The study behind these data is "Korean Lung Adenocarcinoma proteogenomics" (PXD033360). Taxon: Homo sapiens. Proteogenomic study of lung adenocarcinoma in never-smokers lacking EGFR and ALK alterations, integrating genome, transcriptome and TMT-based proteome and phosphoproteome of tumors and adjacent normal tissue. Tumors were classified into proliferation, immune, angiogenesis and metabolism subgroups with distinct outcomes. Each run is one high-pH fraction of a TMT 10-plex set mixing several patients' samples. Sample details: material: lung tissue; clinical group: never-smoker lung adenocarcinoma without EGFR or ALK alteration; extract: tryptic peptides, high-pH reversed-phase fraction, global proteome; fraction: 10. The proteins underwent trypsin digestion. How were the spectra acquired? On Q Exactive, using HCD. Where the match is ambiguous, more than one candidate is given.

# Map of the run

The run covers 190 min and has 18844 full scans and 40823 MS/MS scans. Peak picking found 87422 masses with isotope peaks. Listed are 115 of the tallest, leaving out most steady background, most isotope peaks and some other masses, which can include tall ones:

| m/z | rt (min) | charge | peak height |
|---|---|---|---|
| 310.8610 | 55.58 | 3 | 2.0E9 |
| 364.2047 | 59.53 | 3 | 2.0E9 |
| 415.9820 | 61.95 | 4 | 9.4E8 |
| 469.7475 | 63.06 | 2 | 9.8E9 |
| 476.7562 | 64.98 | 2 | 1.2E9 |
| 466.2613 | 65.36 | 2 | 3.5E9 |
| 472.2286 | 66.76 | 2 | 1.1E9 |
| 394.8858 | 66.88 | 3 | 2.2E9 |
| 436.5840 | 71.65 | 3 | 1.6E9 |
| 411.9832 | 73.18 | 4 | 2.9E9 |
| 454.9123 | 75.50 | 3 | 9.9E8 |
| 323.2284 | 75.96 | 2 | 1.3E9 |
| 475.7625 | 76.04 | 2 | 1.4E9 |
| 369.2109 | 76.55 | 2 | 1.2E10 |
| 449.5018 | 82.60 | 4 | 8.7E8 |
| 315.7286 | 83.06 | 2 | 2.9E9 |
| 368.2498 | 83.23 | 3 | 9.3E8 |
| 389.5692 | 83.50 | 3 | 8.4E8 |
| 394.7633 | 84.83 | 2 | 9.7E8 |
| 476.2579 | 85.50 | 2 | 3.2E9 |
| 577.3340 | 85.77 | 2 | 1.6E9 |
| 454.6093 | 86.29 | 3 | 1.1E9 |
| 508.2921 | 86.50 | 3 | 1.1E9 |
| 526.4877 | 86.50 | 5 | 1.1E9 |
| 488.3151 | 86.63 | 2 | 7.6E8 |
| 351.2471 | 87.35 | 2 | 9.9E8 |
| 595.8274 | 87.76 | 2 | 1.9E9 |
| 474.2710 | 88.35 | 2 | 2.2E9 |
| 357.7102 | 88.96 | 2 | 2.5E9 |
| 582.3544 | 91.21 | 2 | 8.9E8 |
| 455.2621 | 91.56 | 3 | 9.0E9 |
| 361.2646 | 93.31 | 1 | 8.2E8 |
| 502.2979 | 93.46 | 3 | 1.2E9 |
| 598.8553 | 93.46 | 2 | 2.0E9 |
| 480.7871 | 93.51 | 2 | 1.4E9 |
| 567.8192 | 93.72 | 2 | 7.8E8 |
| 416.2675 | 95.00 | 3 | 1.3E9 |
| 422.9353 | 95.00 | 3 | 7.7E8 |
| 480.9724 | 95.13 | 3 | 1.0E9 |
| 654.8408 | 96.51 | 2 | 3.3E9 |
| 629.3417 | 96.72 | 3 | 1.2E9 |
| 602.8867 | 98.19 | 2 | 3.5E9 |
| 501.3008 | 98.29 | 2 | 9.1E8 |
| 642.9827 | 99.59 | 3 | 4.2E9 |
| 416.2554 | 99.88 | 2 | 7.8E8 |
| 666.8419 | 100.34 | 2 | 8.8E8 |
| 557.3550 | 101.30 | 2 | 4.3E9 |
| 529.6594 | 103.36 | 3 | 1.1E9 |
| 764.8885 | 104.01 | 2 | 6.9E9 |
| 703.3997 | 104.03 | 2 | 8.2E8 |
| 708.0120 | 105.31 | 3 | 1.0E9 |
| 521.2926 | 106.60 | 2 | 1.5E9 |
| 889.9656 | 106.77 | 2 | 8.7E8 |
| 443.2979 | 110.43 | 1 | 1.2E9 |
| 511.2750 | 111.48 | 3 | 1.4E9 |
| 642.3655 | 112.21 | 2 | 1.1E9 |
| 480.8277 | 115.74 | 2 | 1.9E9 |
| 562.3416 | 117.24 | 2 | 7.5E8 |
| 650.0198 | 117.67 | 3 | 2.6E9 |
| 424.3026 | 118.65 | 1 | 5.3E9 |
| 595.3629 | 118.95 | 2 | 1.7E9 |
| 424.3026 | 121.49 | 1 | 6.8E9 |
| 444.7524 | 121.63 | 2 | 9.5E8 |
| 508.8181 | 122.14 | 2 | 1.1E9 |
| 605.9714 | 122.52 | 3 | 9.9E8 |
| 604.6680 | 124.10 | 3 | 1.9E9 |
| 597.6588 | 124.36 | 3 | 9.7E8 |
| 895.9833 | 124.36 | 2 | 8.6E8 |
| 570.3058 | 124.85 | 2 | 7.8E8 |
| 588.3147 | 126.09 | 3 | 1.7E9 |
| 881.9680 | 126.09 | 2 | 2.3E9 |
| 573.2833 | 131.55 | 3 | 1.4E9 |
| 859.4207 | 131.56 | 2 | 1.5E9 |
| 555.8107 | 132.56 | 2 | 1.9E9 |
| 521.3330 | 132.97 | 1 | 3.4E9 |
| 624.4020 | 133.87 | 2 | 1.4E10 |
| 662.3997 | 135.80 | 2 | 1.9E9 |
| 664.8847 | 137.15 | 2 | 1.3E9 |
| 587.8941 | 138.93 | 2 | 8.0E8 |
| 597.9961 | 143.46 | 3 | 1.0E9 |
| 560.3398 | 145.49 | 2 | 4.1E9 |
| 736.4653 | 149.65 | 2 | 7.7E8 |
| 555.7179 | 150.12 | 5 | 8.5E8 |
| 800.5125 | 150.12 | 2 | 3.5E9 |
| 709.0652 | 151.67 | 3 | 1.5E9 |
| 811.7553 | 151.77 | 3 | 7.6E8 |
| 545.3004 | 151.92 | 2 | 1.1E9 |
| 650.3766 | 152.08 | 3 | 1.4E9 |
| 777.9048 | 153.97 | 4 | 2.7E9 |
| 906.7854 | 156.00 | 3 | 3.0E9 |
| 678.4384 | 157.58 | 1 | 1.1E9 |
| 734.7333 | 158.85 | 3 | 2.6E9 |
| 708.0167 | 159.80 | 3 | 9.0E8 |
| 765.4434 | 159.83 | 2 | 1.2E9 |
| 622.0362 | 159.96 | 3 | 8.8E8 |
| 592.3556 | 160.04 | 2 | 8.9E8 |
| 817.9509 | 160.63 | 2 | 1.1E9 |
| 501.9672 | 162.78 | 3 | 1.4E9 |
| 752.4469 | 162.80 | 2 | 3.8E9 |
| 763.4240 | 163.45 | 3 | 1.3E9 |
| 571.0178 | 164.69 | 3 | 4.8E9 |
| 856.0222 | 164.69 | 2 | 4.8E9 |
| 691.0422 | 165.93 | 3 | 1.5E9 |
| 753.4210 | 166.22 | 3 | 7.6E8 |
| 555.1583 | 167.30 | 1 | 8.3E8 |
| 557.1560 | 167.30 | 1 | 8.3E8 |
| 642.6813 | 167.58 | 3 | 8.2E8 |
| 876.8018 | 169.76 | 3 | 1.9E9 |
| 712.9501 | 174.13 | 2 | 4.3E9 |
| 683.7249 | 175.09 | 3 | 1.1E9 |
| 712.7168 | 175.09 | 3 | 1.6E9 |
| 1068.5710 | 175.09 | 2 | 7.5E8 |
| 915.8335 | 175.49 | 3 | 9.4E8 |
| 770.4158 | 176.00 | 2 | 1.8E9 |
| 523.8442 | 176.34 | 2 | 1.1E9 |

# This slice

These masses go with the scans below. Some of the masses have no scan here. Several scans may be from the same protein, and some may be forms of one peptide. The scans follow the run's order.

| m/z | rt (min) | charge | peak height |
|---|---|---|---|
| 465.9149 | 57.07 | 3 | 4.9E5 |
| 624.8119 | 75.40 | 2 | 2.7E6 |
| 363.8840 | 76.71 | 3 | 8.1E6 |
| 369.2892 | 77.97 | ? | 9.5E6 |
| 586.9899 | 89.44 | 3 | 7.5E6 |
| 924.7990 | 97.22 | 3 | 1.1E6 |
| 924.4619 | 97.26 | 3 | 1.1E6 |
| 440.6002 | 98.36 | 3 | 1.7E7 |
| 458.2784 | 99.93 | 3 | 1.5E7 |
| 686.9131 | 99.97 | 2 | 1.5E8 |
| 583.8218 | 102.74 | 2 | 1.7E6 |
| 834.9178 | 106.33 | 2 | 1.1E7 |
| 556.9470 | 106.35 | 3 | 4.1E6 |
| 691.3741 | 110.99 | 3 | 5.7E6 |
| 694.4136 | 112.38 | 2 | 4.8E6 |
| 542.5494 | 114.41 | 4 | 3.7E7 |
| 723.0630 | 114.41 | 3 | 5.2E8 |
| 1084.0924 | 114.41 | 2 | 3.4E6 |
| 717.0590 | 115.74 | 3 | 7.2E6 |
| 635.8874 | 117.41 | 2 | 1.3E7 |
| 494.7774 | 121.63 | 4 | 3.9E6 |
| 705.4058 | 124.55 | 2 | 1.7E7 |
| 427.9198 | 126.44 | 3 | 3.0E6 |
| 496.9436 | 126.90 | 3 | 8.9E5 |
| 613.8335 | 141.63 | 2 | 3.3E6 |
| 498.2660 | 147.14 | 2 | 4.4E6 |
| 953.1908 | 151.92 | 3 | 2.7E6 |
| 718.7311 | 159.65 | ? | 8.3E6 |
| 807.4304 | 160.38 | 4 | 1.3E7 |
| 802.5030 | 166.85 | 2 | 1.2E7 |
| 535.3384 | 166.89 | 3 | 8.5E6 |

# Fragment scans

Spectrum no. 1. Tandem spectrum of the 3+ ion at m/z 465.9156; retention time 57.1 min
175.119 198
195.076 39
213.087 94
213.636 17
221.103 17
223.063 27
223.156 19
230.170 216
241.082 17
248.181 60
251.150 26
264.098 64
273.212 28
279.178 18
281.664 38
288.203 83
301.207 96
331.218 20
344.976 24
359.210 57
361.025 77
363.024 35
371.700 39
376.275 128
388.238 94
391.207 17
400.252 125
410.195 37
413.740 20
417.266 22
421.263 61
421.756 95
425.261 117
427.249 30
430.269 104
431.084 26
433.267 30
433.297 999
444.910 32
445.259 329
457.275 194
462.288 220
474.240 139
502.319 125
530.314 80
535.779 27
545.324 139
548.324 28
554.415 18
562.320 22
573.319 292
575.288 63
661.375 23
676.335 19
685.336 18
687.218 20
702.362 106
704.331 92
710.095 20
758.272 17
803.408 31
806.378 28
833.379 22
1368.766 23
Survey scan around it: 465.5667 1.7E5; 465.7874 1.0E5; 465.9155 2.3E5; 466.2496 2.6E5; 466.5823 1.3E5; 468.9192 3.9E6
Ion assignments: y1 +K[TMT6plex] (376.275), y2 +G (433.297), b1 +[TMT6plex]-A (301.207), b2 +S (388.238), b3 +G (445.259), b4 +Q (573.319), b5 +E (702.362), y3-NH3 (530.314), b3-H2O (427.249), b5-NH3 (685.336), a1 (273.212), a3 (417.266), a4 (545.324), cleaved tag (230.170)
Rank 1: [TMT6plex]-ASGQEM[Oxidation]NGK[TMT6plex]
Reliability: 99%
Other contenders: none in contention
Protein: Tubulin polymerization-promoting protein family member 3 (TPPP3, Q9BW30)
Likely interfering peptide: [TMT6plex]-EDTEEHHLR, charge 3, m/z 465.57; its peaks: y1 (175.119), y2 (288.203), y3 (425.261), b2 (474.240), y4 (562.320), b3 (575.288), b4 (704.331)

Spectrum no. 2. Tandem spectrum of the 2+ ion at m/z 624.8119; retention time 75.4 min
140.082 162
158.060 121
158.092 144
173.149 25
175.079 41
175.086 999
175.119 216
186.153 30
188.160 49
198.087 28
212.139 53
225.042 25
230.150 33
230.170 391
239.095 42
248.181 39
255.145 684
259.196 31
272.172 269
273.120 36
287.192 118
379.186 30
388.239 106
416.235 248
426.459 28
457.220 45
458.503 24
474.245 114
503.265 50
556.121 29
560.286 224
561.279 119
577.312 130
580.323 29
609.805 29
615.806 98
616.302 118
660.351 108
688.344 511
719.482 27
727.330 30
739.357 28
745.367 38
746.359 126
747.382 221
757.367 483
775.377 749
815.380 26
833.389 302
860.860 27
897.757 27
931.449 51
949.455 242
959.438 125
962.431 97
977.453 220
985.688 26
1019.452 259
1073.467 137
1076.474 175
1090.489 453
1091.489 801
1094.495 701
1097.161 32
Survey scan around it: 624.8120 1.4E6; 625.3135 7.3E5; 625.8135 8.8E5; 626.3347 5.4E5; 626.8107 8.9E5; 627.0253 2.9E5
Ion assignments: y1 +R (175.119), y2 +P (272.172), y3 +W[Oxidation] (474.245), y4 +S (561.279), y6 +GQ (746.359), y7 +S (833.389), y8 +E (962.431), b1 +[TMT6plex]-G (287.192), b2 +E (416.235), b3 +S (503.265), b4 +G (560.286), b5 +Q (688.344), b6 +S (775.377), b7 +W[Oxidation] (977.453), y1-NH3 (158.092), y2-NH3 (255.145), y3-NH3 (457.220), y7-H2O (815.380), b6-H2O (757.367), b7-H2O (959.438), a1 (259.196), a2 (388.239), a5 (660.351), a6 (747.382), a7 (949.455), prec-H2O++ (615.806), prec-NH3++ (616.302), SGQ internal (273.120), cleaved tag (230.170)
Rank 1: [TMT6plex]-GESGQSW[Oxidation]PR
Reliability: 90%
Other contenders: none in contention
Protein: Prostaglandin E synthase 3 (PTGES3, Q15185)

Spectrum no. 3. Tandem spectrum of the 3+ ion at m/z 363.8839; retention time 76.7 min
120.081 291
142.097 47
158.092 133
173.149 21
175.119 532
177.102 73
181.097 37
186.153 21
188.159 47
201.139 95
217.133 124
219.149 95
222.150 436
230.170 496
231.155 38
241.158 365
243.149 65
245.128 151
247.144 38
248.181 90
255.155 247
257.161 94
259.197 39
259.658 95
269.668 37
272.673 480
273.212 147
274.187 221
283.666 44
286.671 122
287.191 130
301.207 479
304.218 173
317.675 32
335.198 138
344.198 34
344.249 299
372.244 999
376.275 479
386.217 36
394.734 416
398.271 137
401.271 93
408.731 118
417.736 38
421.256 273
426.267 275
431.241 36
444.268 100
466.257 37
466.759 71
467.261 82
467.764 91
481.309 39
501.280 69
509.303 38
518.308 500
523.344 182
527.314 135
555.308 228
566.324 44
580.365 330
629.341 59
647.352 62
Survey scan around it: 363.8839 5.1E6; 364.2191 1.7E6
Ion assignments: y1 +R (175.119), y2 +V (274.187), y3 +F (421.256), y4 +P (518.308), y4++ (259.658), y5 +E (647.352), b1 +[TMT6plex]-G (287.191), b2++ +R (222.150), b3++ +E (286.671), b4++ +P (335.198), b5++ +F (408.731), y1-NH3 (158.092), y2-NH3 (257.161), y4-NH3 (501.280), y5-H2O (629.341), b2-NH3 (426.267), b3-NH3 (555.308), a1 (259.197), PFV internal (344.198), imm(F) (120.081), cleaved tag (230.170)
Rank 1: [TMT6plex]-GREPFVR
Reliability: 99%
Other contenders: none in contention
Protein: Homeobox protein cut-like 1 (CUX1, P39880) (or a close relative)

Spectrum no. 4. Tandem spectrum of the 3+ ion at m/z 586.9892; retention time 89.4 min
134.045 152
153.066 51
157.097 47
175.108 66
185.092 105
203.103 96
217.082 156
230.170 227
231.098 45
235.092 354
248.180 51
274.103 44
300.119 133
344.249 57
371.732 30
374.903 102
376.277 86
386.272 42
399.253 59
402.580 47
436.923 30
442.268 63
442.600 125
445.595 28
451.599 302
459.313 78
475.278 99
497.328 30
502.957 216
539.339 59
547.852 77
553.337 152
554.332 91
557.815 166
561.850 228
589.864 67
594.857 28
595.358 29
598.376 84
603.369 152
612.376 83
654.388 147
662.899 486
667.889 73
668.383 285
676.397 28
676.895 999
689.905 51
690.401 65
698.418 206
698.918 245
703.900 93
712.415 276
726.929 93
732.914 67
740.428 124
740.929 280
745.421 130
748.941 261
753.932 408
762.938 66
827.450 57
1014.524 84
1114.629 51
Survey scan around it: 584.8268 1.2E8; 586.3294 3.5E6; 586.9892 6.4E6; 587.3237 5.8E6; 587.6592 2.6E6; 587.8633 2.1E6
Ion assignments: y1 +D (134.045), y2 +T (235.092), b1 +[TMT6plex]-R (386.272), b7++ (497.328), b8++ +E (561.850), b9++ +T (612.376), b10++ +E (676.895), b11++ +A (712.415), b12++ +T (762.938), y2-H2O (217.082), b8-NH3++ (553.337), b9-H2O++ (603.369), b10-H2O++ (667.889), b10-NH3++ (668.383), b11-NH3++ (703.900), b12-H2O++ (753.932), TT-CO internal (175.108), TT-H2O internal (185.092), TT internal (203.103), ET internal (231.098), cleaved tag (230.170)
Rank 1: [TMT6plex]-RLIRGPAETEATTD
Reliability: 99%
Other contenders: none in contention
Protein: Twinfilin-1 (TWF1, Q12792)

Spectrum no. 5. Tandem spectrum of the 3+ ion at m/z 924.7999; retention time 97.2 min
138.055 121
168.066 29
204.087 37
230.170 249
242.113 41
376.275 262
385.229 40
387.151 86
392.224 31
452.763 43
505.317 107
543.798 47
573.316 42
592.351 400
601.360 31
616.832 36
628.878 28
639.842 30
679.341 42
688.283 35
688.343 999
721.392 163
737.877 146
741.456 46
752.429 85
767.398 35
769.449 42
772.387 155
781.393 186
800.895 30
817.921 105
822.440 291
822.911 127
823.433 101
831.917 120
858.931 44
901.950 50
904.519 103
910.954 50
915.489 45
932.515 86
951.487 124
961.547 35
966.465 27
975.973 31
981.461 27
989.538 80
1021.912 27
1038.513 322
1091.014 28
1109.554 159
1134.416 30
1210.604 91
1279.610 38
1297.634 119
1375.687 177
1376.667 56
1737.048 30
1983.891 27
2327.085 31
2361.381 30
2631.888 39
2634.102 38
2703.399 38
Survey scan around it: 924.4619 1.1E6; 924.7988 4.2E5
Ion assignments: y1 +K[TMT6plex] (376.275), y2 +E (505.317), y3 +S (592.351), y4 +E (721.392), y5 +T (822.440), y6 +E (951.487), y7 +S (1038.513), y8 +A (1109.554), y9 +T (1210.604), y10 +S (1297.634), b4 (601.360), b6 +PA (769.449), b6++ (385.229), b7 +Y (932.515), b8 +G (989.538), b9++ +P (543.798), b12 +SSD (1375.687), b12++ (688.343), b13++ +V (737.877), b14++ +S (781.393), b15++ +T (831.917), b17++ +AS (910.954), y10-H2O (1279.610), b6-NH3 (752.429), b7-NH3 (915.489), b12-H2O++ (679.341), b14-H2O++ (772.387), b15-H2O++ (822.911), b16-NH3++ (858.931), b17-H2O++ (901.950), b18-H2O++ (966.465), a6 (741.456), a7 (904.519), a8 (961.547), GPS internal (242.113), PSSD internal (387.151), cleaved tag (230.170)
Rank 1: [TMT6plex]-RTGGPAYGPSSDVSTASETESEK[TMT6plex] with an M+1 precursor
Reliability: 99%
Other contenders: none in contention
Protein: RNA-binding protein FXR2 (FXR2, P51116)

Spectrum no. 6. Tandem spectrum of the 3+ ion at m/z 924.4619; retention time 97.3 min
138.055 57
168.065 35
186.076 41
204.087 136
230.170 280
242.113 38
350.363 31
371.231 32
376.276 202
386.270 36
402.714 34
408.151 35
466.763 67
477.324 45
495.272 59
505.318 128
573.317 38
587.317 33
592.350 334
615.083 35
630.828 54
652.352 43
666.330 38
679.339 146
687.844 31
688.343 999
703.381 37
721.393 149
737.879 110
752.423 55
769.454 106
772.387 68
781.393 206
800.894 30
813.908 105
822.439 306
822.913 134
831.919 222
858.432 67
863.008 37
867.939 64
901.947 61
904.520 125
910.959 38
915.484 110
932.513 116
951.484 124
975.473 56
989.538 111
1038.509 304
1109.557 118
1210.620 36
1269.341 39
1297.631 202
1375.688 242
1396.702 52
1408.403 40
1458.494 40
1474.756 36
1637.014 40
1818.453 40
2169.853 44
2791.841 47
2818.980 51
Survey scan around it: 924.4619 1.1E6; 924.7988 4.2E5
Ion assignments: y1 +K[TMT6plex] (376.276), y2 +E (505.318), y3 +S (592.350), y4 +E (721.393), y5 +T (822.439), y6 +E (951.484), y7 +S (1038.509), y8 +A (1109.557), y10 +ST (1297.631), y11 +V (1396.702), b1 +[TMT6plex]-R (386.270), b6 (769.454), b7 +Y (932.513), b7++ (466.763), b8 +G (989.538), b8++ (495.272), b10++ +PS (587.317), b11++ +S (630.828), b12 +D (1375.688), b12++ (688.343), b13 +V (1474.756), b13++ (737.879), b14++ +S (781.393), b15++ +T (831.919), b17++ +AS (910.959), b18++ +E (975.473), y4-H2O (703.381), y5-H2O++ (402.714), b6-NH3 (752.423), b7-NH3 (915.484), b12-H2O++ (679.339), b14-H2O++ (772.387), b15-H2O++ (822.913), b16-H2O++ (858.432), b17-H2O++ (901.947), a7 (904.520), GPS internal (242.113), cleaved tag (230.170)
Rank 1: [TMT6plex]-RTGGPAYGPSSDVSTASETESEK[TMT6plex]
Reliability: 99%
Other contenders: none in contention
Protein: RNA-binding protein FXR2 (FXR2, P51116)

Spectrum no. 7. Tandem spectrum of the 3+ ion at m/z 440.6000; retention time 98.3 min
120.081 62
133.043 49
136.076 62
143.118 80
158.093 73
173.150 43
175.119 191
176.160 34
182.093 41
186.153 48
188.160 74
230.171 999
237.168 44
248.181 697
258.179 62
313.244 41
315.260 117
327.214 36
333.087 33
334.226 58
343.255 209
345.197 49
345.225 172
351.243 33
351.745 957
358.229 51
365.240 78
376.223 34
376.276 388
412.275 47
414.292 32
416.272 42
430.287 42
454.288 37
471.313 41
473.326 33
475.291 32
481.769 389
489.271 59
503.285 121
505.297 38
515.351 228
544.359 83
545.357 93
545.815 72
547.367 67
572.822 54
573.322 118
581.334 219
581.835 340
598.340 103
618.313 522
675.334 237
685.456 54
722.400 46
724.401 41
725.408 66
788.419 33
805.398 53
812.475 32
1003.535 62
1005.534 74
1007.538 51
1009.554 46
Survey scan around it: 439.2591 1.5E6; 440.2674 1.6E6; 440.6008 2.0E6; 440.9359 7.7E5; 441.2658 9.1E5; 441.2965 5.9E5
Ion assignments: y1 +K[TMT6plex] (376.276), y4++ +GLR (351.745), y6++ +C[Carbamidomethyl]D (489.271), b1 +[TMT6plex]-I (343.255), b2 +C[Carbamidomethyl] (503.285), b3 +D (618.313), b4 +G (675.334), b5 +L (788.419), y2-NH3 (515.351), y2-NH3++ (258.179), y4-NH3 (685.456), a1 (315.260), a2 (475.291), GLR internal (327.214), C[Carbamidomethyl]DG internal (333.087), imm(C(cam)) (133.043), cleaved tag (230.171)
Rank 1: [TMT6plex]-IC[Carbamidomethyl]DGLRK[TMT6plex]
Reliability: 99%
Other contenders: none in contention
Protein: Tumor necrosis factor alpha-induced protein 8-like protein 2 (TNFAIP8L2, Q6P589)

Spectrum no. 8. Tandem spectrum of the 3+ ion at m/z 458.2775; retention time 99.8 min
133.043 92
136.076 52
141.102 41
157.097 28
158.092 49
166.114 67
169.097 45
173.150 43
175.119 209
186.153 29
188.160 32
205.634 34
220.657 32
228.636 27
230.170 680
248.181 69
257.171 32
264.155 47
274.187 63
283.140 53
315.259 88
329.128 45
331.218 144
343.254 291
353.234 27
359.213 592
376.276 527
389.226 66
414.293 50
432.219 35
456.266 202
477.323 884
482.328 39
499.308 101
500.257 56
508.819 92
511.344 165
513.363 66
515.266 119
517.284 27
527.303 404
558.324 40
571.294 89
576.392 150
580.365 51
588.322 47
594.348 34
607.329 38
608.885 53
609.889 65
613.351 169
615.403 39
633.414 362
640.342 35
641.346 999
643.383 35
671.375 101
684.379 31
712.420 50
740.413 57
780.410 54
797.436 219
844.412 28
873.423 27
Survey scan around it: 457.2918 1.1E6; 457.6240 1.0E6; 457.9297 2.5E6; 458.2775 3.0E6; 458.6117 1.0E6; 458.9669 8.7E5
Ion assignments: y1 +K[TMT6plex] (376.276), y2 +T (477.323), y3 +V (576.392), y4 +G (633.414), b1 +[TMT6plex]-E (359.213), b2 +P (456.266), b3 +A (527.303), b4 +N (641.346), b5 +V (740.413), b6 +G (797.436), y4-H2O (615.403), b6-NH3 (780.410), a1 (331.218), a3 (499.308), a4 (613.351), a5 (712.420), PA-CO internal (141.102), VG internal (157.097), PA internal (169.097), PAN internal (283.140), cleaved tag (230.170)
Rank 1: [TMT6plex]-EPANVGVTK[TMT6plex]
Reliability: 99%
Other contenders: none in contention
Protein: Tubulin polymerization-promoting protein family member 3 (TPPP3, Q9BW30)

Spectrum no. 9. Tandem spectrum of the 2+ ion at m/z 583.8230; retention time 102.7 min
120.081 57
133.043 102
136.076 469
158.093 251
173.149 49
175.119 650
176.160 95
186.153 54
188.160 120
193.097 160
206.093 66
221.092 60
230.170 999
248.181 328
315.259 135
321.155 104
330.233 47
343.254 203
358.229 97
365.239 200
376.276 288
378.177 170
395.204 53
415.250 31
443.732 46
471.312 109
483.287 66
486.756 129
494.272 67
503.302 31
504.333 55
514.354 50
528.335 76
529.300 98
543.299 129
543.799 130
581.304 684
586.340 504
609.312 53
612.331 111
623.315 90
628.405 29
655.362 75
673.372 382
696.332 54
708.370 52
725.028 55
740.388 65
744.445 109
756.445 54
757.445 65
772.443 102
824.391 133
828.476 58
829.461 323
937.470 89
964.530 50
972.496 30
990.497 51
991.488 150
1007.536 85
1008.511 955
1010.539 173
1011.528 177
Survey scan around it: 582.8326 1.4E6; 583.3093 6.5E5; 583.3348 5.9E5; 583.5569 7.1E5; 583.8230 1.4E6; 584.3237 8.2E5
Ion assignments: y1 +R (175.119), y3 +GY (395.204), y4 +V (494.272), y5 +S (581.304), y6 +D (696.332), y7 +Q (824.391), b1 +[TMT6plex]-L (343.254), b2 +Q (471.312), b3 +D (586.340), b4 +S (673.372), b5 +V (772.443), b6 +G (829.461), y1-NH3 (158.093), y2-NH3 (321.155), y3-NH3 (378.177), b4-H2O (655.362), a1 (315.259), a5 (744.445), GY-CO internal (193.097), GY internal (221.092), imm(Y) (136.076), cleaved tag (230.170)
Rank 1: [TMT6plex]-LQDSVGYR
Reliability: 99%
Other contenders: none in contention
Protein: Microsomal triglyceride transfer protein large subunit (MTTP, P55157)

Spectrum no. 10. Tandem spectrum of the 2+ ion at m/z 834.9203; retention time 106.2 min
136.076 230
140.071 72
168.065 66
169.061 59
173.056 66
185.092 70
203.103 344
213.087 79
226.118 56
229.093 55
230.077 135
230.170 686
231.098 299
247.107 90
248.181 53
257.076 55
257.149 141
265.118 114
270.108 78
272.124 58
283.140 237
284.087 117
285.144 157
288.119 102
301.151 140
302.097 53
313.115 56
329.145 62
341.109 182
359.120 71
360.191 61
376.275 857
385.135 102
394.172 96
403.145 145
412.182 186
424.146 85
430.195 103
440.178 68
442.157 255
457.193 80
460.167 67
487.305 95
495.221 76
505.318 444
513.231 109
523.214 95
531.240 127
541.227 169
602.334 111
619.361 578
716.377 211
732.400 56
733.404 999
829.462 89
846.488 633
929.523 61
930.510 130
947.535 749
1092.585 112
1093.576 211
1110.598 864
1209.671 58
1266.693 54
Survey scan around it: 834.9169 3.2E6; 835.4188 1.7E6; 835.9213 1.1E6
Ion assignments: y1 +K[TMT6plex] (376.275), y2 +E (505.318), y3 +N (619.361), y4 +N (733.404), y5 +L (846.488), y6 +T (947.535), y7 +Y (1110.598), y8 +V (1209.671), y9 +G (1266.693), b2 +TE (231.098), b3 +G (288.119), b4 +D (403.145), b5 +G (460.167), y2-H2O (487.305), y3-NH3 (602.334), y4-NH3 (716.377), y5-NH3 (829.462), y6-H2O (929.523), y6-NH3 (930.510), y7-H2O (1092.585), y7-NH3 (1093.576), b2-H2O (213.087), b3-H2O (270.108), b4-H2O (385.135), b5-H2O (442.157), b6-H2O (541.227), a2 (203.103), GD internal (173.056), NN internal (229.093), GDG internal (230.077), YT-H2O internal (247.107), YT internal (265.118), DGV internal (272.124), EGD-H2O internal (284.087), EGD internal (302.097), GDGV internal (329.145), EGDG internal (359.120), imm(Y) (136.076), cleaved tag (230.170)
Rank 1: TEGDGVYTLNNEK[TMT6plex]
Reliability: 99%
Other contenders: none in contention
Protein: Haptoglobin (HP, P00738)

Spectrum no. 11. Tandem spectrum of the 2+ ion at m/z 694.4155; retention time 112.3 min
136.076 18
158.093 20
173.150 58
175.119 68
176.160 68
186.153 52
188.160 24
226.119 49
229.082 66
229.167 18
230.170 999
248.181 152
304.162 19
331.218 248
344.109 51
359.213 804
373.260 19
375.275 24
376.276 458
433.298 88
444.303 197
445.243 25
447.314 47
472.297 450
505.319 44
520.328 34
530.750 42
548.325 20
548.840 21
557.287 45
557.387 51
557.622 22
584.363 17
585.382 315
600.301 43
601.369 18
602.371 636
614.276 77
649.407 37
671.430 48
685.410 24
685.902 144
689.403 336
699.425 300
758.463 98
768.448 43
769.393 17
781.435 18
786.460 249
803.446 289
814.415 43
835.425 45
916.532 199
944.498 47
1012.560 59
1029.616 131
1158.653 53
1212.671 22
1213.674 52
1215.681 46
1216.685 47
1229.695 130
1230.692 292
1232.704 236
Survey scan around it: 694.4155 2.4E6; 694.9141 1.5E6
Ion assignments: y1 +K[TMT6plex] (376.276), y2 +E (505.319), y3 +P (602.371), y4 +S (689.403), y5 +N (803.446), y6 +L (916.532), y7 +I (1029.616), b1 +[TMT6plex]-E (359.213), b2 +I (472.297), b3 +L (585.382), b4 +N (699.425), b5 +S (786.460), b7 +PE (1012.560), y3-H2O (584.363), b5-H2O (768.448), a1 (331.218), a2 (444.303), a3 (557.387), a4 (671.430), a5 (758.463), prec-H2O++ (685.410), prec-NH3++ (685.902), cleaved tag (230.170)
Rank 1: [TMT6plex]-EILNSPEK[TMT6plex]
Reliability: 99%
Other contenders: none in contention
Protein: 14-3-3 protein zeta/delta (YWHAZ, P63104) (or a close relative)

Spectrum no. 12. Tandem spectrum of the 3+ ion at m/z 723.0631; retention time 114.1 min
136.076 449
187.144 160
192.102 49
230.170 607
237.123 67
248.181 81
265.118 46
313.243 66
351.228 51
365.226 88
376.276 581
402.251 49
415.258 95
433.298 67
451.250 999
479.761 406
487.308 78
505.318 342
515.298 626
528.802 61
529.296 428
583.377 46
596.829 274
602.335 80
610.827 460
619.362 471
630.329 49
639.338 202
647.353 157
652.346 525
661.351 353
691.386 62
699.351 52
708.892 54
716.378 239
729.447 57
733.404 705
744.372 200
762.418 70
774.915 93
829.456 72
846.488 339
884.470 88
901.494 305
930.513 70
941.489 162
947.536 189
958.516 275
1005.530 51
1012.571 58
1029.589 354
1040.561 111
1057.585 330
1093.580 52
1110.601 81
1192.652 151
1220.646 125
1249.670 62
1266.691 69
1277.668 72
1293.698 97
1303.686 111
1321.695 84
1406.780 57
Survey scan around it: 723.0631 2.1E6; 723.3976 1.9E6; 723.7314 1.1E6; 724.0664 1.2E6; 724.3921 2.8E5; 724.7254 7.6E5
Compared with scan 10, this peptide measures about 498.34 Da heavier. The peaks in common include that scan's y1, y2, y3, y4, y5, y6, y7 and y9. Moved by the same mass: scan 10's b2 to 729.447 (b4 here), b4 to 901.494 (b6 here), b5 to 958.516 (b7 here).
Ion assignments: y1 +K[TMT6plex] (376.276), y2 +E (505.318), y3 +N (619.362), y4 +N (733.404), y5 +L (846.488), y6 +T (947.536), y7 +Y (1110.601), y9 +GV (1266.691), b4 (729.447), b4++ (365.226), b6 +GD (901.494), b6++ (451.250), b7 +G (958.516), b7++ (479.761), b8 +V (1057.585), b8++ (529.296), b9 +Y (1220.646), b9++ (610.827), b10 +T (1321.695), b10++ (661.351), b12++ +LN (774.915), y2-H2O (487.308), y3-NH3 (602.335), y4-NH3 (716.378), y5-NH3 (829.456), y6-NH3 (930.513), y7-NH3 (1093.580), y8-NH3 (1192.652), y8-NH3++ (596.829), y9-NH3 (1249.670), b3-NH3 (583.377), b6-NH3 (884.470), b7-NH3 (941.489), b8-NH3 (1040.561), b10-H2O (1303.686), b10-H2O++ (652.346), b11-H2O++ (708.892), a8 (1029.589), a10 (1293.698), YT-CO internal (237.123), YT internal (265.118), imm(Y) (136.076), cleaved tag (230.170)
Rank 1: [TMT6plex]-LRTEGDGVYTLNNEK[TMT6plex]
Reliability: 99%
Other contenders: none in contention
Protein: Haptoglobin (HP, P00738)

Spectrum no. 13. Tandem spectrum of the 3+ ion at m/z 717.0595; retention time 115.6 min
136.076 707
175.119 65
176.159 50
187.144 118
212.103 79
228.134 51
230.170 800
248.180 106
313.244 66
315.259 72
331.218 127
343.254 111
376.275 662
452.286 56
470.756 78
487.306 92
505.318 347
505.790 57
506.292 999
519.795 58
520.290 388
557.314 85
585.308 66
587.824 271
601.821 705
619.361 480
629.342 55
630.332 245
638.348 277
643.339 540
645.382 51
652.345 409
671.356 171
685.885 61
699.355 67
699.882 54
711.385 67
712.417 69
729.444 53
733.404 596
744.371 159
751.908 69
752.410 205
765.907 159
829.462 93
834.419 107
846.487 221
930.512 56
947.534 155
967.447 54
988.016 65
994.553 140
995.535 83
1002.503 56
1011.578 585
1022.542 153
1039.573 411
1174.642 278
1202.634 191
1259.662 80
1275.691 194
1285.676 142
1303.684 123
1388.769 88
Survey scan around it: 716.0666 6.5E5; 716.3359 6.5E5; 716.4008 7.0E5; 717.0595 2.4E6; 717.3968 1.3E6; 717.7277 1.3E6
Compared with scan 12, the neutral mass is about 18.01 Da lighter. Shared peaks include scan 12's b4, y1, y2, y3, y4, y5 and y6. Moved by the same mass, divided by the ion's charge: scan 12's b7++ to 470.756, b8 to 1039.573, b8++ to 520.290, b9 to 1202.634, b9++ to 601.821.
Ion assignments: y1 +K[TMT6plex] (376.275), y2 +E (505.318), y3 +N (619.361), y4 +N (733.404), y5 +L (846.487), y6 +T (947.534), b1 +[TMT6plex]-L (343.254), b4 +RTE (729.444), b7++ +GD[Dehydrated]G (470.756), b8 +V (1039.573), b8++ (520.290), b9 +Y (1202.634), b9++ (601.821), b10 +T (1303.684), b10++ (652.345), b12++ +LN (765.907), y2-H2O (487.306), y5-NH3 (829.462), y6-NH3 (930.512), b4-NH3 (712.417), b8-NH3 (1022.542), b10-H2O (1285.676), b10-H2O++ (643.339), b11-H2O++ (699.882), a1 (315.259), a8 (1011.578), a9 (1174.642), a10 (1275.691), prec-NH3+++ (711.385), LN internal (228.134), imm(Y) (136.076), cleaved tag (230.170)
Rank 1: [TMT6plex]-LRTEGD[Dehydrated]GVYTLNNEK[TMT6plex]
Reliability: 85%
Other contenders: anything else, 15%
Protein: Haptoglobin (HP, P00738)

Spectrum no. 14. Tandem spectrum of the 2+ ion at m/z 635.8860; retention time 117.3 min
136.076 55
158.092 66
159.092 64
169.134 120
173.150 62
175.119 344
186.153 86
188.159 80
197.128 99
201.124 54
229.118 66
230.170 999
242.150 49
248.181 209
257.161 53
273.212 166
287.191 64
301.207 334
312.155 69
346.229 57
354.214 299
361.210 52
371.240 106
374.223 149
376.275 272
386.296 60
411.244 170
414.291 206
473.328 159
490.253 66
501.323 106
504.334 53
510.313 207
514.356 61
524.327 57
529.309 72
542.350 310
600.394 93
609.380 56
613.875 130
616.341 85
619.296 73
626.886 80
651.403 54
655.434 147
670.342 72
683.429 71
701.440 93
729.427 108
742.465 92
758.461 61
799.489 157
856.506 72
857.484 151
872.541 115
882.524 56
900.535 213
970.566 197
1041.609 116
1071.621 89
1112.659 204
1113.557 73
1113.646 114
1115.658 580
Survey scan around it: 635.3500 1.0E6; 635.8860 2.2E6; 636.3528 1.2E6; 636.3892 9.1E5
Ion assignments: y1 +R (175.119), y3 +PV (371.240), y5 +GT (529.309), y6 +S (616.341), y7 +L (729.427), y8 +Q (857.484), y9 +L (970.566), b1 +[TMT6plex]-A (301.207), b2 +L (414.291), b3 +Q (542.350), b4 +L (655.434), b5 +S (742.465), b6 +G (799.489), b7 +T (900.535), y1-NH3 (158.092), y2-NH3 (257.161), y3-NH3 (354.214), b7-H2O (882.524), a1 (273.212), a2 (386.296), a3 (514.356), a7 (872.541), prec-H2O++ (626.886), cleaved tag (230.170)
Rank 1: [TMT6plex]-ALQLSGTPVR
Reliability: 99%
Other contenders: none in contention
Protein: Serine protease HTRA3 (HTRA3, P83110)

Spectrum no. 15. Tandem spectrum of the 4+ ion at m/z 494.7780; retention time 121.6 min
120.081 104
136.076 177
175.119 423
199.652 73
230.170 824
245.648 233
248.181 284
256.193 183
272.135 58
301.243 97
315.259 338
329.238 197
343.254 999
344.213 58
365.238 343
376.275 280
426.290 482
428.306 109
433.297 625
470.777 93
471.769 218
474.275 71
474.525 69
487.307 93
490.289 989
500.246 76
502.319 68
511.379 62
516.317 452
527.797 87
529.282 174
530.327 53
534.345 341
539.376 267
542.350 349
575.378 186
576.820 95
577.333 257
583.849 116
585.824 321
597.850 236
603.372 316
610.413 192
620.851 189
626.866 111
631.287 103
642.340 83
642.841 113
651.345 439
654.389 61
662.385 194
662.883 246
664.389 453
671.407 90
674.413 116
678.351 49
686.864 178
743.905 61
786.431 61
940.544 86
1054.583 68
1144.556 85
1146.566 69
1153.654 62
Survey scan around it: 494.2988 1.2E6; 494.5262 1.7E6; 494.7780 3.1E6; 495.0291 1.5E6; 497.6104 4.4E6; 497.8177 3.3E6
Ion assignments: y1 +K[TMT6plex] (376.275), y2 +G (433.297), y3 +T (534.345), y4 +H (671.407), y5 +D (786.431), y6++ +R (471.769), y7++ +D (529.282), y8++ +L (585.824), y9++ +M (651.345), y10++ +A (686.864), b1 +[TMT6plex]-I (343.254), b2 +M[Oxidation] (490.289), b3 +I (603.372), b4 +A (674.413), y8-H2O++ (576.820), y9-H2O++ (642.340), y10-NH3++ (678.351), b2-CH4SO (426.290), b3-CH4SO (539.376), b4-CH4SO (610.413), a1 (315.259), a3 (575.378), DR internal (272.135), LDRD internal (500.246), cleaved tag (230.170), y9-H2O++ iso1 (642.841)
Rank 1: [TMT6plex]-IM[Oxidation]IAMLDRDHTGK[TMT6plex] with an M+1 precursor
Reliability: 99%
Other contenders: none in contention
Protein: Grancalcin (GCA, P28676)

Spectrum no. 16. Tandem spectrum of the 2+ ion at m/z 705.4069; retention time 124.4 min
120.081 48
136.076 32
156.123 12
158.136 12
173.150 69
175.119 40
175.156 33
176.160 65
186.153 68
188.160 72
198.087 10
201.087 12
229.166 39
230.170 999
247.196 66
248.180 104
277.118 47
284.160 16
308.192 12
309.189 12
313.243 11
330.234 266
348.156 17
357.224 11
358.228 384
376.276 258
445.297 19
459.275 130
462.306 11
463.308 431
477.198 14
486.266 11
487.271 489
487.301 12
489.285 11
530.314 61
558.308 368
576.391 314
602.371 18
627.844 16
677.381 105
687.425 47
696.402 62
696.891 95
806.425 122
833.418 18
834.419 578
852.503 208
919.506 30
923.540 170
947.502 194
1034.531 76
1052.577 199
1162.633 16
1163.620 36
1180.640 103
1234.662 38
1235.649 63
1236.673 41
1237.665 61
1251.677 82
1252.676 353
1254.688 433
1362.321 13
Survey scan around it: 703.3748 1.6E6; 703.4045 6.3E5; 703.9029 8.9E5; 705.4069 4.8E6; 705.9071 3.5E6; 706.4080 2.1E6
Ion assignments: y1 +K[TMT6plex] (376.276), y2 +S (463.308), y3 +I (576.391), y5 +FE (852.503), y6 +A (923.540), y7 +E (1052.577), b1 +[TMT6plex]-Q (358.228), b2 +E (487.271), b3 +A (558.308), b5 +FE (834.419), b6 +I (947.502), b7 +S (1034.531), y2-H2O (445.297), y4-H2O (687.425), a1 (330.234), a2 (459.275), a3 (530.314), a5 (806.425), a6 (919.506), prec-H2O++ (696.402), prec-NH3++ (696.891), EA internal (201.087), FE internal (277.118), EAF internal (348.156), EAFE internal (477.198), imm(F) (120.081), cleaved tag (230.170)
Rank 1: [TMT6plex]-QEAFEISK[TMT6plex]
Reliability: 99%
Other contenders: none in contention
Protein: 14-3-3 protein zeta/delta (YWHAZ, P63104) (or a close relative)

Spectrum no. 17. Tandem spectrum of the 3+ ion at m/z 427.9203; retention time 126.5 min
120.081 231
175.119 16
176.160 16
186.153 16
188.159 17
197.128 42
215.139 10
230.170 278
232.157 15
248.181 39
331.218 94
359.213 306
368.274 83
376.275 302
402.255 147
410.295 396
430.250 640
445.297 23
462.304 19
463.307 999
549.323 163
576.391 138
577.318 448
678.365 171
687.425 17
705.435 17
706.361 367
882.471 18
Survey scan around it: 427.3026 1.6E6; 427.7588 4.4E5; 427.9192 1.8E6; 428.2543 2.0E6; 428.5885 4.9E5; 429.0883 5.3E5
Against scan 16, this peptide measures about 128.06 Da lighter. The peaks in common include that scan's y1, y2 and y3. Moved by the same mass: scan 16's b2 to 359.213 (b1 here), b3 to 430.250 (b2 here), b5 to 706.361 (b4 here).
Ion assignments: y1 +K[TMT6plex] (376.275), y2 +S (463.307), y2++ (232.157), y3 +I (576.391), y4 +E (705.435), b1 +[TMT6plex]-E (359.213), b2 +A (430.250), b3 +F (577.318), b4 +E (706.361), y2-H2O (445.297), y4-H2O (687.425), a1 (331.218), a2 (402.255), a3 (549.323), a4 (678.365), imm(F) (120.081), cleaved tag (230.170)
Rank 1: [TMT6plex]-EAFEISK[TMT6plex]
Reliability: 99%
Other contenders: none in contention
Protein: 14-3-3 protein zeta/delta (YWHAZ, P63104) (or a close relative)

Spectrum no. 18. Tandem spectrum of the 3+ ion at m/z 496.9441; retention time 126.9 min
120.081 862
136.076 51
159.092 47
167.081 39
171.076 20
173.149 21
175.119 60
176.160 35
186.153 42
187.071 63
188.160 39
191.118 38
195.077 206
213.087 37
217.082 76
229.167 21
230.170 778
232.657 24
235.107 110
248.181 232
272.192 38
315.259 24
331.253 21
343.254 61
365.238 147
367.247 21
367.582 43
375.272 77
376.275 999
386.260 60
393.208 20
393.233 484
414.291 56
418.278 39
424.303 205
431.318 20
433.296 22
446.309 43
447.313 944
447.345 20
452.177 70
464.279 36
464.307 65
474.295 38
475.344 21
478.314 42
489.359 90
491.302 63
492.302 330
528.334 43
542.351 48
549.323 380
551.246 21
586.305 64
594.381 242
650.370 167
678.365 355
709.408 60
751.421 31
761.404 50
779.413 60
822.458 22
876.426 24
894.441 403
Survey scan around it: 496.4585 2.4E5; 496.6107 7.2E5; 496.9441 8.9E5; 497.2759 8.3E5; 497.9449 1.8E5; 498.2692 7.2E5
Ion assignments: y1 +K[TMT6plex] (376.275), y2 +A (447.313), y3 +F (594.381), y4 +D (709.408), b1 +[TMT6plex]-Y (393.233), b2 +V (492.302), b3 +G (549.323), b4 +E (678.365), b5 +T (779.413), b6 +D (894.441), b2-H2O (474.295), b5-H2O (761.404), b6-H2O (876.426), a1 (365.238), a2 (464.307), a4 (650.370), a5 (751.421), GE internal (187.071), TD internal (217.082), imm(F) (120.081), imm(Y) (136.076), cleaved tag (230.170)
Rank 1: [TMT6plex]-YVGETDFAK[TMT6plex] with an M+1 precursor
Reliability: 99%
Other contenders: none in contention
Protein: CAP-Gly domain-containing linker protein 2 (CLIP2, Q9UDT6)

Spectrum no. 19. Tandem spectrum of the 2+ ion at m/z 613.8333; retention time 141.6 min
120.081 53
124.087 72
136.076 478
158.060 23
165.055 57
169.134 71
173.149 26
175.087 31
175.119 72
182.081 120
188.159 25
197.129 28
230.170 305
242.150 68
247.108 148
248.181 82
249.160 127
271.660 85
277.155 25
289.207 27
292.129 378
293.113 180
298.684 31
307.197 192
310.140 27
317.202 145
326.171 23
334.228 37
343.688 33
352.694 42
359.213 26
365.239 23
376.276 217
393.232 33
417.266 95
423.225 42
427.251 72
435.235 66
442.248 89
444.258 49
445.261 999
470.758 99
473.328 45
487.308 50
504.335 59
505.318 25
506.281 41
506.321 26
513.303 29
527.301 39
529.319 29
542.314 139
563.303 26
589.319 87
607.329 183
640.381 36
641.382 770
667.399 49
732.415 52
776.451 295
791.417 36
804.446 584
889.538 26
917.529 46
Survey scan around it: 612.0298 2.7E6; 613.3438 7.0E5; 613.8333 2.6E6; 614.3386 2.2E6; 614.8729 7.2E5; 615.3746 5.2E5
Ion assignments: y1 +Y (182.081), y2 +Q (310.140), y3 +I (423.225), b1 +[TMT6plex]-S (317.202), b2 +Q (445.261), b3 +P (542.314), b4 +V (641.382), b5 +Y (804.446), b6 +I (917.529), y2-H2O (292.129), y2-NH3 (293.113), b2-H2O (427.251), a1 (289.207), a2 (417.266), a5 (776.451), a6 (889.538), PV-CO internal (169.134), PV internal (197.129), IQ internal (242.150), YI-CO internal (249.160), YI internal (277.155), imm(Y) (136.076), cleaved tag (230.170)
Rank 1: [TMT6plex]-SQPVYIQY
Reliability: 99%
Other contenders: none in contention
Protein: Polypyrimidine tract-binding protein 3 (PTBP3, O95758)

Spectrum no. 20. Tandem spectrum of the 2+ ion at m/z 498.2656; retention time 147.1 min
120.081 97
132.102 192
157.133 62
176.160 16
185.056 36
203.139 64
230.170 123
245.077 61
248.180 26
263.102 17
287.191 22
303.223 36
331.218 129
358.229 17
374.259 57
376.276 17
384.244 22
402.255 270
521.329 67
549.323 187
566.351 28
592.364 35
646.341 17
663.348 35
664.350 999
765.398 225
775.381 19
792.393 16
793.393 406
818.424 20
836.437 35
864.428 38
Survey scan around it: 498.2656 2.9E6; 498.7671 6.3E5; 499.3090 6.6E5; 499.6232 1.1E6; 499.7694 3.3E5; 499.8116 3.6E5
Ion assignments: y1 +I (132.102), y2 +A (203.139), b1 +[TMT6plex]-T (331.218), b2 +A (402.255), b3 +F (549.323), b4 +D (664.350), b5 +E (793.393), b6 +A (864.428), b2-H2O (384.244), b4-H2O (646.341), b5-H2O (775.381), a1 (303.223), a2 (374.259), a3 (521.329), a5 (765.398), a6 (836.437), DE internal (245.077), FD internal (263.102), imm(F) (120.081), cleaved tag (230.170)
Rank 1: [TMT6plex]-TAFDEAI
Reliability: 99%
Other contenders: none in contention
Protein: 14-3-3 protein zeta/delta (YWHAZ, P63104) (or a close relative)

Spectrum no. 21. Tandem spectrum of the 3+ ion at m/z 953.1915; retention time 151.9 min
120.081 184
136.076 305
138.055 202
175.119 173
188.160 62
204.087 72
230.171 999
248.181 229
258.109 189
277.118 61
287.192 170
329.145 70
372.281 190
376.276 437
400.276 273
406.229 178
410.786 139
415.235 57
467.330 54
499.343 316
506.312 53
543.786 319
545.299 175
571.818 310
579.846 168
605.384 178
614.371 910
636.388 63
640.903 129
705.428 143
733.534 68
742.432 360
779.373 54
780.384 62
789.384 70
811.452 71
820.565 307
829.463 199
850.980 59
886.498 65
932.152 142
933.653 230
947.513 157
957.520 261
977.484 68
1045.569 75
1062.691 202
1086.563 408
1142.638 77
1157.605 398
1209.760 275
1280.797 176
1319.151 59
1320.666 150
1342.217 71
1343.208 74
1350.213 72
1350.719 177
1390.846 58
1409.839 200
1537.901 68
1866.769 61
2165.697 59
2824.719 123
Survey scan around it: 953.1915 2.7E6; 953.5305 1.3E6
Ion assignments: y1 +K[TMT6plex] (376.276), y2 +K[TMT6plex] (733.534), y3 +S (820.565), y3++ (410.786), y4 +I (933.653), y4++ (467.330), y5 +E (1062.691), y6 +F (1209.760), y6++ (605.384), y7 +A (1280.797), y7++ (640.903), y8 +E (1409.839), y8++ (705.428), y9 +Q (1537.901), y10++ +Y (850.980), y11++ +A (886.498), b1 +[TMT6plex]-G (287.192), b2 +I (400.276), b3 +V (499.343), b4 +D (614.371), b5 +Q (742.432), b6 +S (829.463), b7 +Q (957.520), b8 +Q[Deamidated] (1086.563), b9 +A (1157.605), b10 +Y (1320.666), b6-H2O (811.452), a2 (372.281), prec-NH3+++ (947.513), QQ[Deamidated] internal (258.109), FE internal (277.118), QQ[Deamidated]A internal (329.145), imm(F) (120.081), imm(Y) (136.076), cleaved tag (230.171)
Rank 1: [TMT6plex]-GIVDQSQQ[Deamidated]AYQEAFEISK[TMT6plex]K[TMT6plex]
Reliability: 99%
Other contenders: none in contention
Protein: 14-3-3 protein zeta/delta (YWHAZ, P63104)

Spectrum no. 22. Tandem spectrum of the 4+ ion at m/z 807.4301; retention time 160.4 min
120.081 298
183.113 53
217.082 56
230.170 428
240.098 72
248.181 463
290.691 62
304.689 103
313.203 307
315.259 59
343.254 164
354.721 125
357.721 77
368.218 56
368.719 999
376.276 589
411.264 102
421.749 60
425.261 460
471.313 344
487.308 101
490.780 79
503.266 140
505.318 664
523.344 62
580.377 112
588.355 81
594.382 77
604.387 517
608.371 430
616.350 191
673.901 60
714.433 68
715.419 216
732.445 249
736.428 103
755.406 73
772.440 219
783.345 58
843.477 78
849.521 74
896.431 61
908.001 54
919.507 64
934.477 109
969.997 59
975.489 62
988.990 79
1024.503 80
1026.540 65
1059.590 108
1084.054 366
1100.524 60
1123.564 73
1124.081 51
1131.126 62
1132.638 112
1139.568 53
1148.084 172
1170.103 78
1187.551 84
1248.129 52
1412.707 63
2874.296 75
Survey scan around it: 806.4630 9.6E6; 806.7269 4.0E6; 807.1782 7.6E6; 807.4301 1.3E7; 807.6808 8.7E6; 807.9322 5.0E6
Ion assignments: y1 +K[TMT6plex] (376.276), y2 +E (505.318), y3 +V (604.387), y4 +Q (732.445), y7 +QAQ (1059.590), b1 +[TMT6plex]-L (343.254), b2 +Q (471.313), b3 +H (608.371), b3++ (304.689), b4 +Q (736.428), b4++ (368.719), b5 +L (849.521), b5++ (425.261), b6++ +M (490.780), b10 (1412.707), b14++ (934.477), b15++ +A (969.997), b16++ +L (1026.540), b17++ +D (1084.054), b18++ +Q (1148.084), y2-H2O (487.308), y4-H2O (714.433), y4-NH3 (715.419), y4-H2O++ (357.721), y5-NH3 (843.477), y5-H2O++ (421.749), b18-NH3++ (1139.568), a1 (315.259), a3 (580.377), cleaved tag (230.170)
Rank 1: [TMT6plex]-LQHQLMSTEDALRDALDQAQQVEK[TMT6plex] with an M+1 precursor
Reliability: 98%
Other contenders: none in contention
Protein: CAP-Gly domain-containing linker protein 2 (CLIP2, Q9UDT6)

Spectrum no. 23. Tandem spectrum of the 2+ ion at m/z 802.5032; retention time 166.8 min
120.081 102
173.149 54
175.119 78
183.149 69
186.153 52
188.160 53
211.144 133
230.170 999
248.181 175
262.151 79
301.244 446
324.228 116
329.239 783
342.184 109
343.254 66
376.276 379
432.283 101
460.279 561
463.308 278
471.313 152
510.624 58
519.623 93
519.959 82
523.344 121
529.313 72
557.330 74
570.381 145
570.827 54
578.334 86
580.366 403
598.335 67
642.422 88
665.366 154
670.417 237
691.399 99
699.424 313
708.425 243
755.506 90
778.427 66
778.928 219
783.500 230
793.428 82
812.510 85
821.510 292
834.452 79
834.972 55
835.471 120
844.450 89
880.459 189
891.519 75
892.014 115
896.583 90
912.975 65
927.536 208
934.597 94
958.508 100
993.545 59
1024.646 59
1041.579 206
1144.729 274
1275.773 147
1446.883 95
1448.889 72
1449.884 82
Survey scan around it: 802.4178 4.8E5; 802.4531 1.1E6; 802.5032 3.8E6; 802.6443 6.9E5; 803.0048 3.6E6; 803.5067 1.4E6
Ion assignments: y1 +K[TMT6plex] (376.276), y2 +F (523.344), y3 +G (580.366), y4 +Q (708.425), y5 +I (821.510), y6 +I (934.597), y8 +PL (1144.729), y9 +M (1275.773), b1 +[TMT6plex]-V (329.239), b2 +M (460.279), b3 +P (557.330), b4 +L (670.417), b5 +I (783.500), b6 +I (896.583), b7 +Q (1024.646), y4-NH3 (691.399), a1 (301.244), a2 (432.283), a4 (642.422), a5 (755.506), PL-CO internal (183.149), PL internal (211.144), PLI internal (324.228), MPL internal (342.184), imm(F) (120.081), cleaved tag (230.170)
Rank 1: [TMT6plex]-VMPLIIQGFK[TMT6plex]
Reliability: 99%
Other contenders: none in contention
Protein: Selenide, water dikinase 1 (SEPHS1, P49903)

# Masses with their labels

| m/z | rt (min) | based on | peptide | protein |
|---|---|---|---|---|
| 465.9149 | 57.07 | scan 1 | [TMT6plex]-ASGQEM[Oxidation]NGK[TMT6plex] | TPPP3 |
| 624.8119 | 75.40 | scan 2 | [TMT6plex]-GESGQSW[Oxidation]PR | PTGES3 |
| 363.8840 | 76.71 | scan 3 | [TMT6plex]-GREPFVR | CUX1 (or a close relative) |
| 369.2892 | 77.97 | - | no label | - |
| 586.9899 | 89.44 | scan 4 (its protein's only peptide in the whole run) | [TMT6plex]-RLIRGPAETEATTD | TWF1 (rests on one peptide) |
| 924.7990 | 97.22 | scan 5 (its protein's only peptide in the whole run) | [TMT6plex]-RTGGPAYGPSSDVSTASETESEK[TMT6plex] with an M+1 precursor | FXR2 (rests on one peptide) |
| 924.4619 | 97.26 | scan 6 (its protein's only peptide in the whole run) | [TMT6plex]-RTGGPAYGPSSDVSTASETESEK[TMT6plex] | FXR2 (rests on one peptide) |
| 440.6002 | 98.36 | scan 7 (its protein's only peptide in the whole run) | [TMT6plex]-IC[Carbamidomethyl]DGLRK[TMT6plex] | TNFAIP8L2 (rests on one peptide) |
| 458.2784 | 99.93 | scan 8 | [TMT6plex]-EPANVGVTK[TMT6plex] | TPPP3 |
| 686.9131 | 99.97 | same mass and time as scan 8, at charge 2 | [TMT6plex]-EPANVGVTK[TMT6plex] | TPPP3 |
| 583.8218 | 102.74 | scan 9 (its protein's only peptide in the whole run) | [TMT6plex]-LQDSVGYR | MTTP (rests on one peptide) |
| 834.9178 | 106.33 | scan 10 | TEGDGVYTLNNEK[TMT6plex] | HP |
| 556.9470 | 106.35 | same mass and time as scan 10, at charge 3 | TEGDGVYTLNNEK[TMT6plex] | HP |
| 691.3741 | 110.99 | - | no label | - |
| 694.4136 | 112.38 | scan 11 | [TMT6plex]-EILNSPEK[TMT6plex] | YWHAZ (or a close relative) |
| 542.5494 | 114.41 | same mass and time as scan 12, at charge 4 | [TMT6plex]-LRTEGDGVYTLNNEK[TMT6plex] | HP |
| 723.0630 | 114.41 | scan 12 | [TMT6plex]-LRTEGDGVYTLNNEK[TMT6plex] | HP |
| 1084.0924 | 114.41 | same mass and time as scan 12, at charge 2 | [TMT6plex]-LRTEGDGVYTLNNEK[TMT6plex] | HP |
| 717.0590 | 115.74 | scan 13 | [TMT6plex]-LRTEGD[Dehydrated]GVYTLNNEK[TMT6plex] | HP |
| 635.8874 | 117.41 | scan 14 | [TMT6plex]-ALQLSGTPVR | HTRA3 |
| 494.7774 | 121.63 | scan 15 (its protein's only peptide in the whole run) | [TMT6plex]-IM[Oxidation]IAMLDRDHTGK[TMT6plex] with an M+1 precursor | GCA (rests on one peptide) |
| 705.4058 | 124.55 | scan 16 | [TMT6plex]-QEAFEISK[TMT6plex] | YWHAZ (or a close relative) |
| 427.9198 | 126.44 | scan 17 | [TMT6plex]-EAFEISK[TMT6plex] | YWHAZ (or a close relative) |
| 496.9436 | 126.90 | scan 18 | [TMT6plex]-YVGETDFAK[TMT6plex] with an M+1 precursor | CLIP2 |
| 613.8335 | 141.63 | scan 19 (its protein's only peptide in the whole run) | [TMT6plex]-SQPVYIQY | PTBP3 (rests on one peptide) |
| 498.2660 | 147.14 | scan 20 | [TMT6plex]-TAFDEAI | YWHAZ (or a close relative) |
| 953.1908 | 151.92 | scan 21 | [TMT6plex]-GIVDQSQQ[Deamidated]AYQEAFEISK[TMT6plex]K[TMT6plex] | YWHAZ |
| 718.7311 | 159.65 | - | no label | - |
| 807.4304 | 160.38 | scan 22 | [TMT6plex]-LQHQLMSTEDALRDALDQAQQVEK[TMT6plex] with an M+1 precursor | CLIP2 |
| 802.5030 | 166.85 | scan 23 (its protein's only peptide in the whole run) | [TMT6plex]-VMPLIIQGFK[TMT6plex] | SEPHS1 (rests on one peptide) |
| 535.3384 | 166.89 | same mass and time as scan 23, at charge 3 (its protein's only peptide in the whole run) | [TMT6plex]-VMPLIIQGFK[TMT6plex] | SEPHS1 (rests on one peptide) |

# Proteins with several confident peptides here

- Scans 1 and 8: 2 peptides of Tubulin polymerization-promoting protein family member 3 (TPPP3, Q9BW30). These scans cover residues 25-33 and 107-115 of its 176 residues.
- Scans 10, 12 and 13: 2 peptides of Haptoglobin (HP, P00738). These scans cover residues 117-131 of its 406 residues.
- Scans 11, 16, 17, 20 and 21: 5 peptides of 14-3-3 protein zeta/delta (YWHAZ, P63104). These scans cover residues 140-158, 180-187 and 194-200 of its 245 residues. 4 of the peptides could also come from a close relative.
- Scans 18 and 22: 2 peptides of CAP-Gly domain-containing linker protein 2 (CLIP2, Q9UDT6). These scans cover residues 237-245 and 986-1009 of its 1046 residues.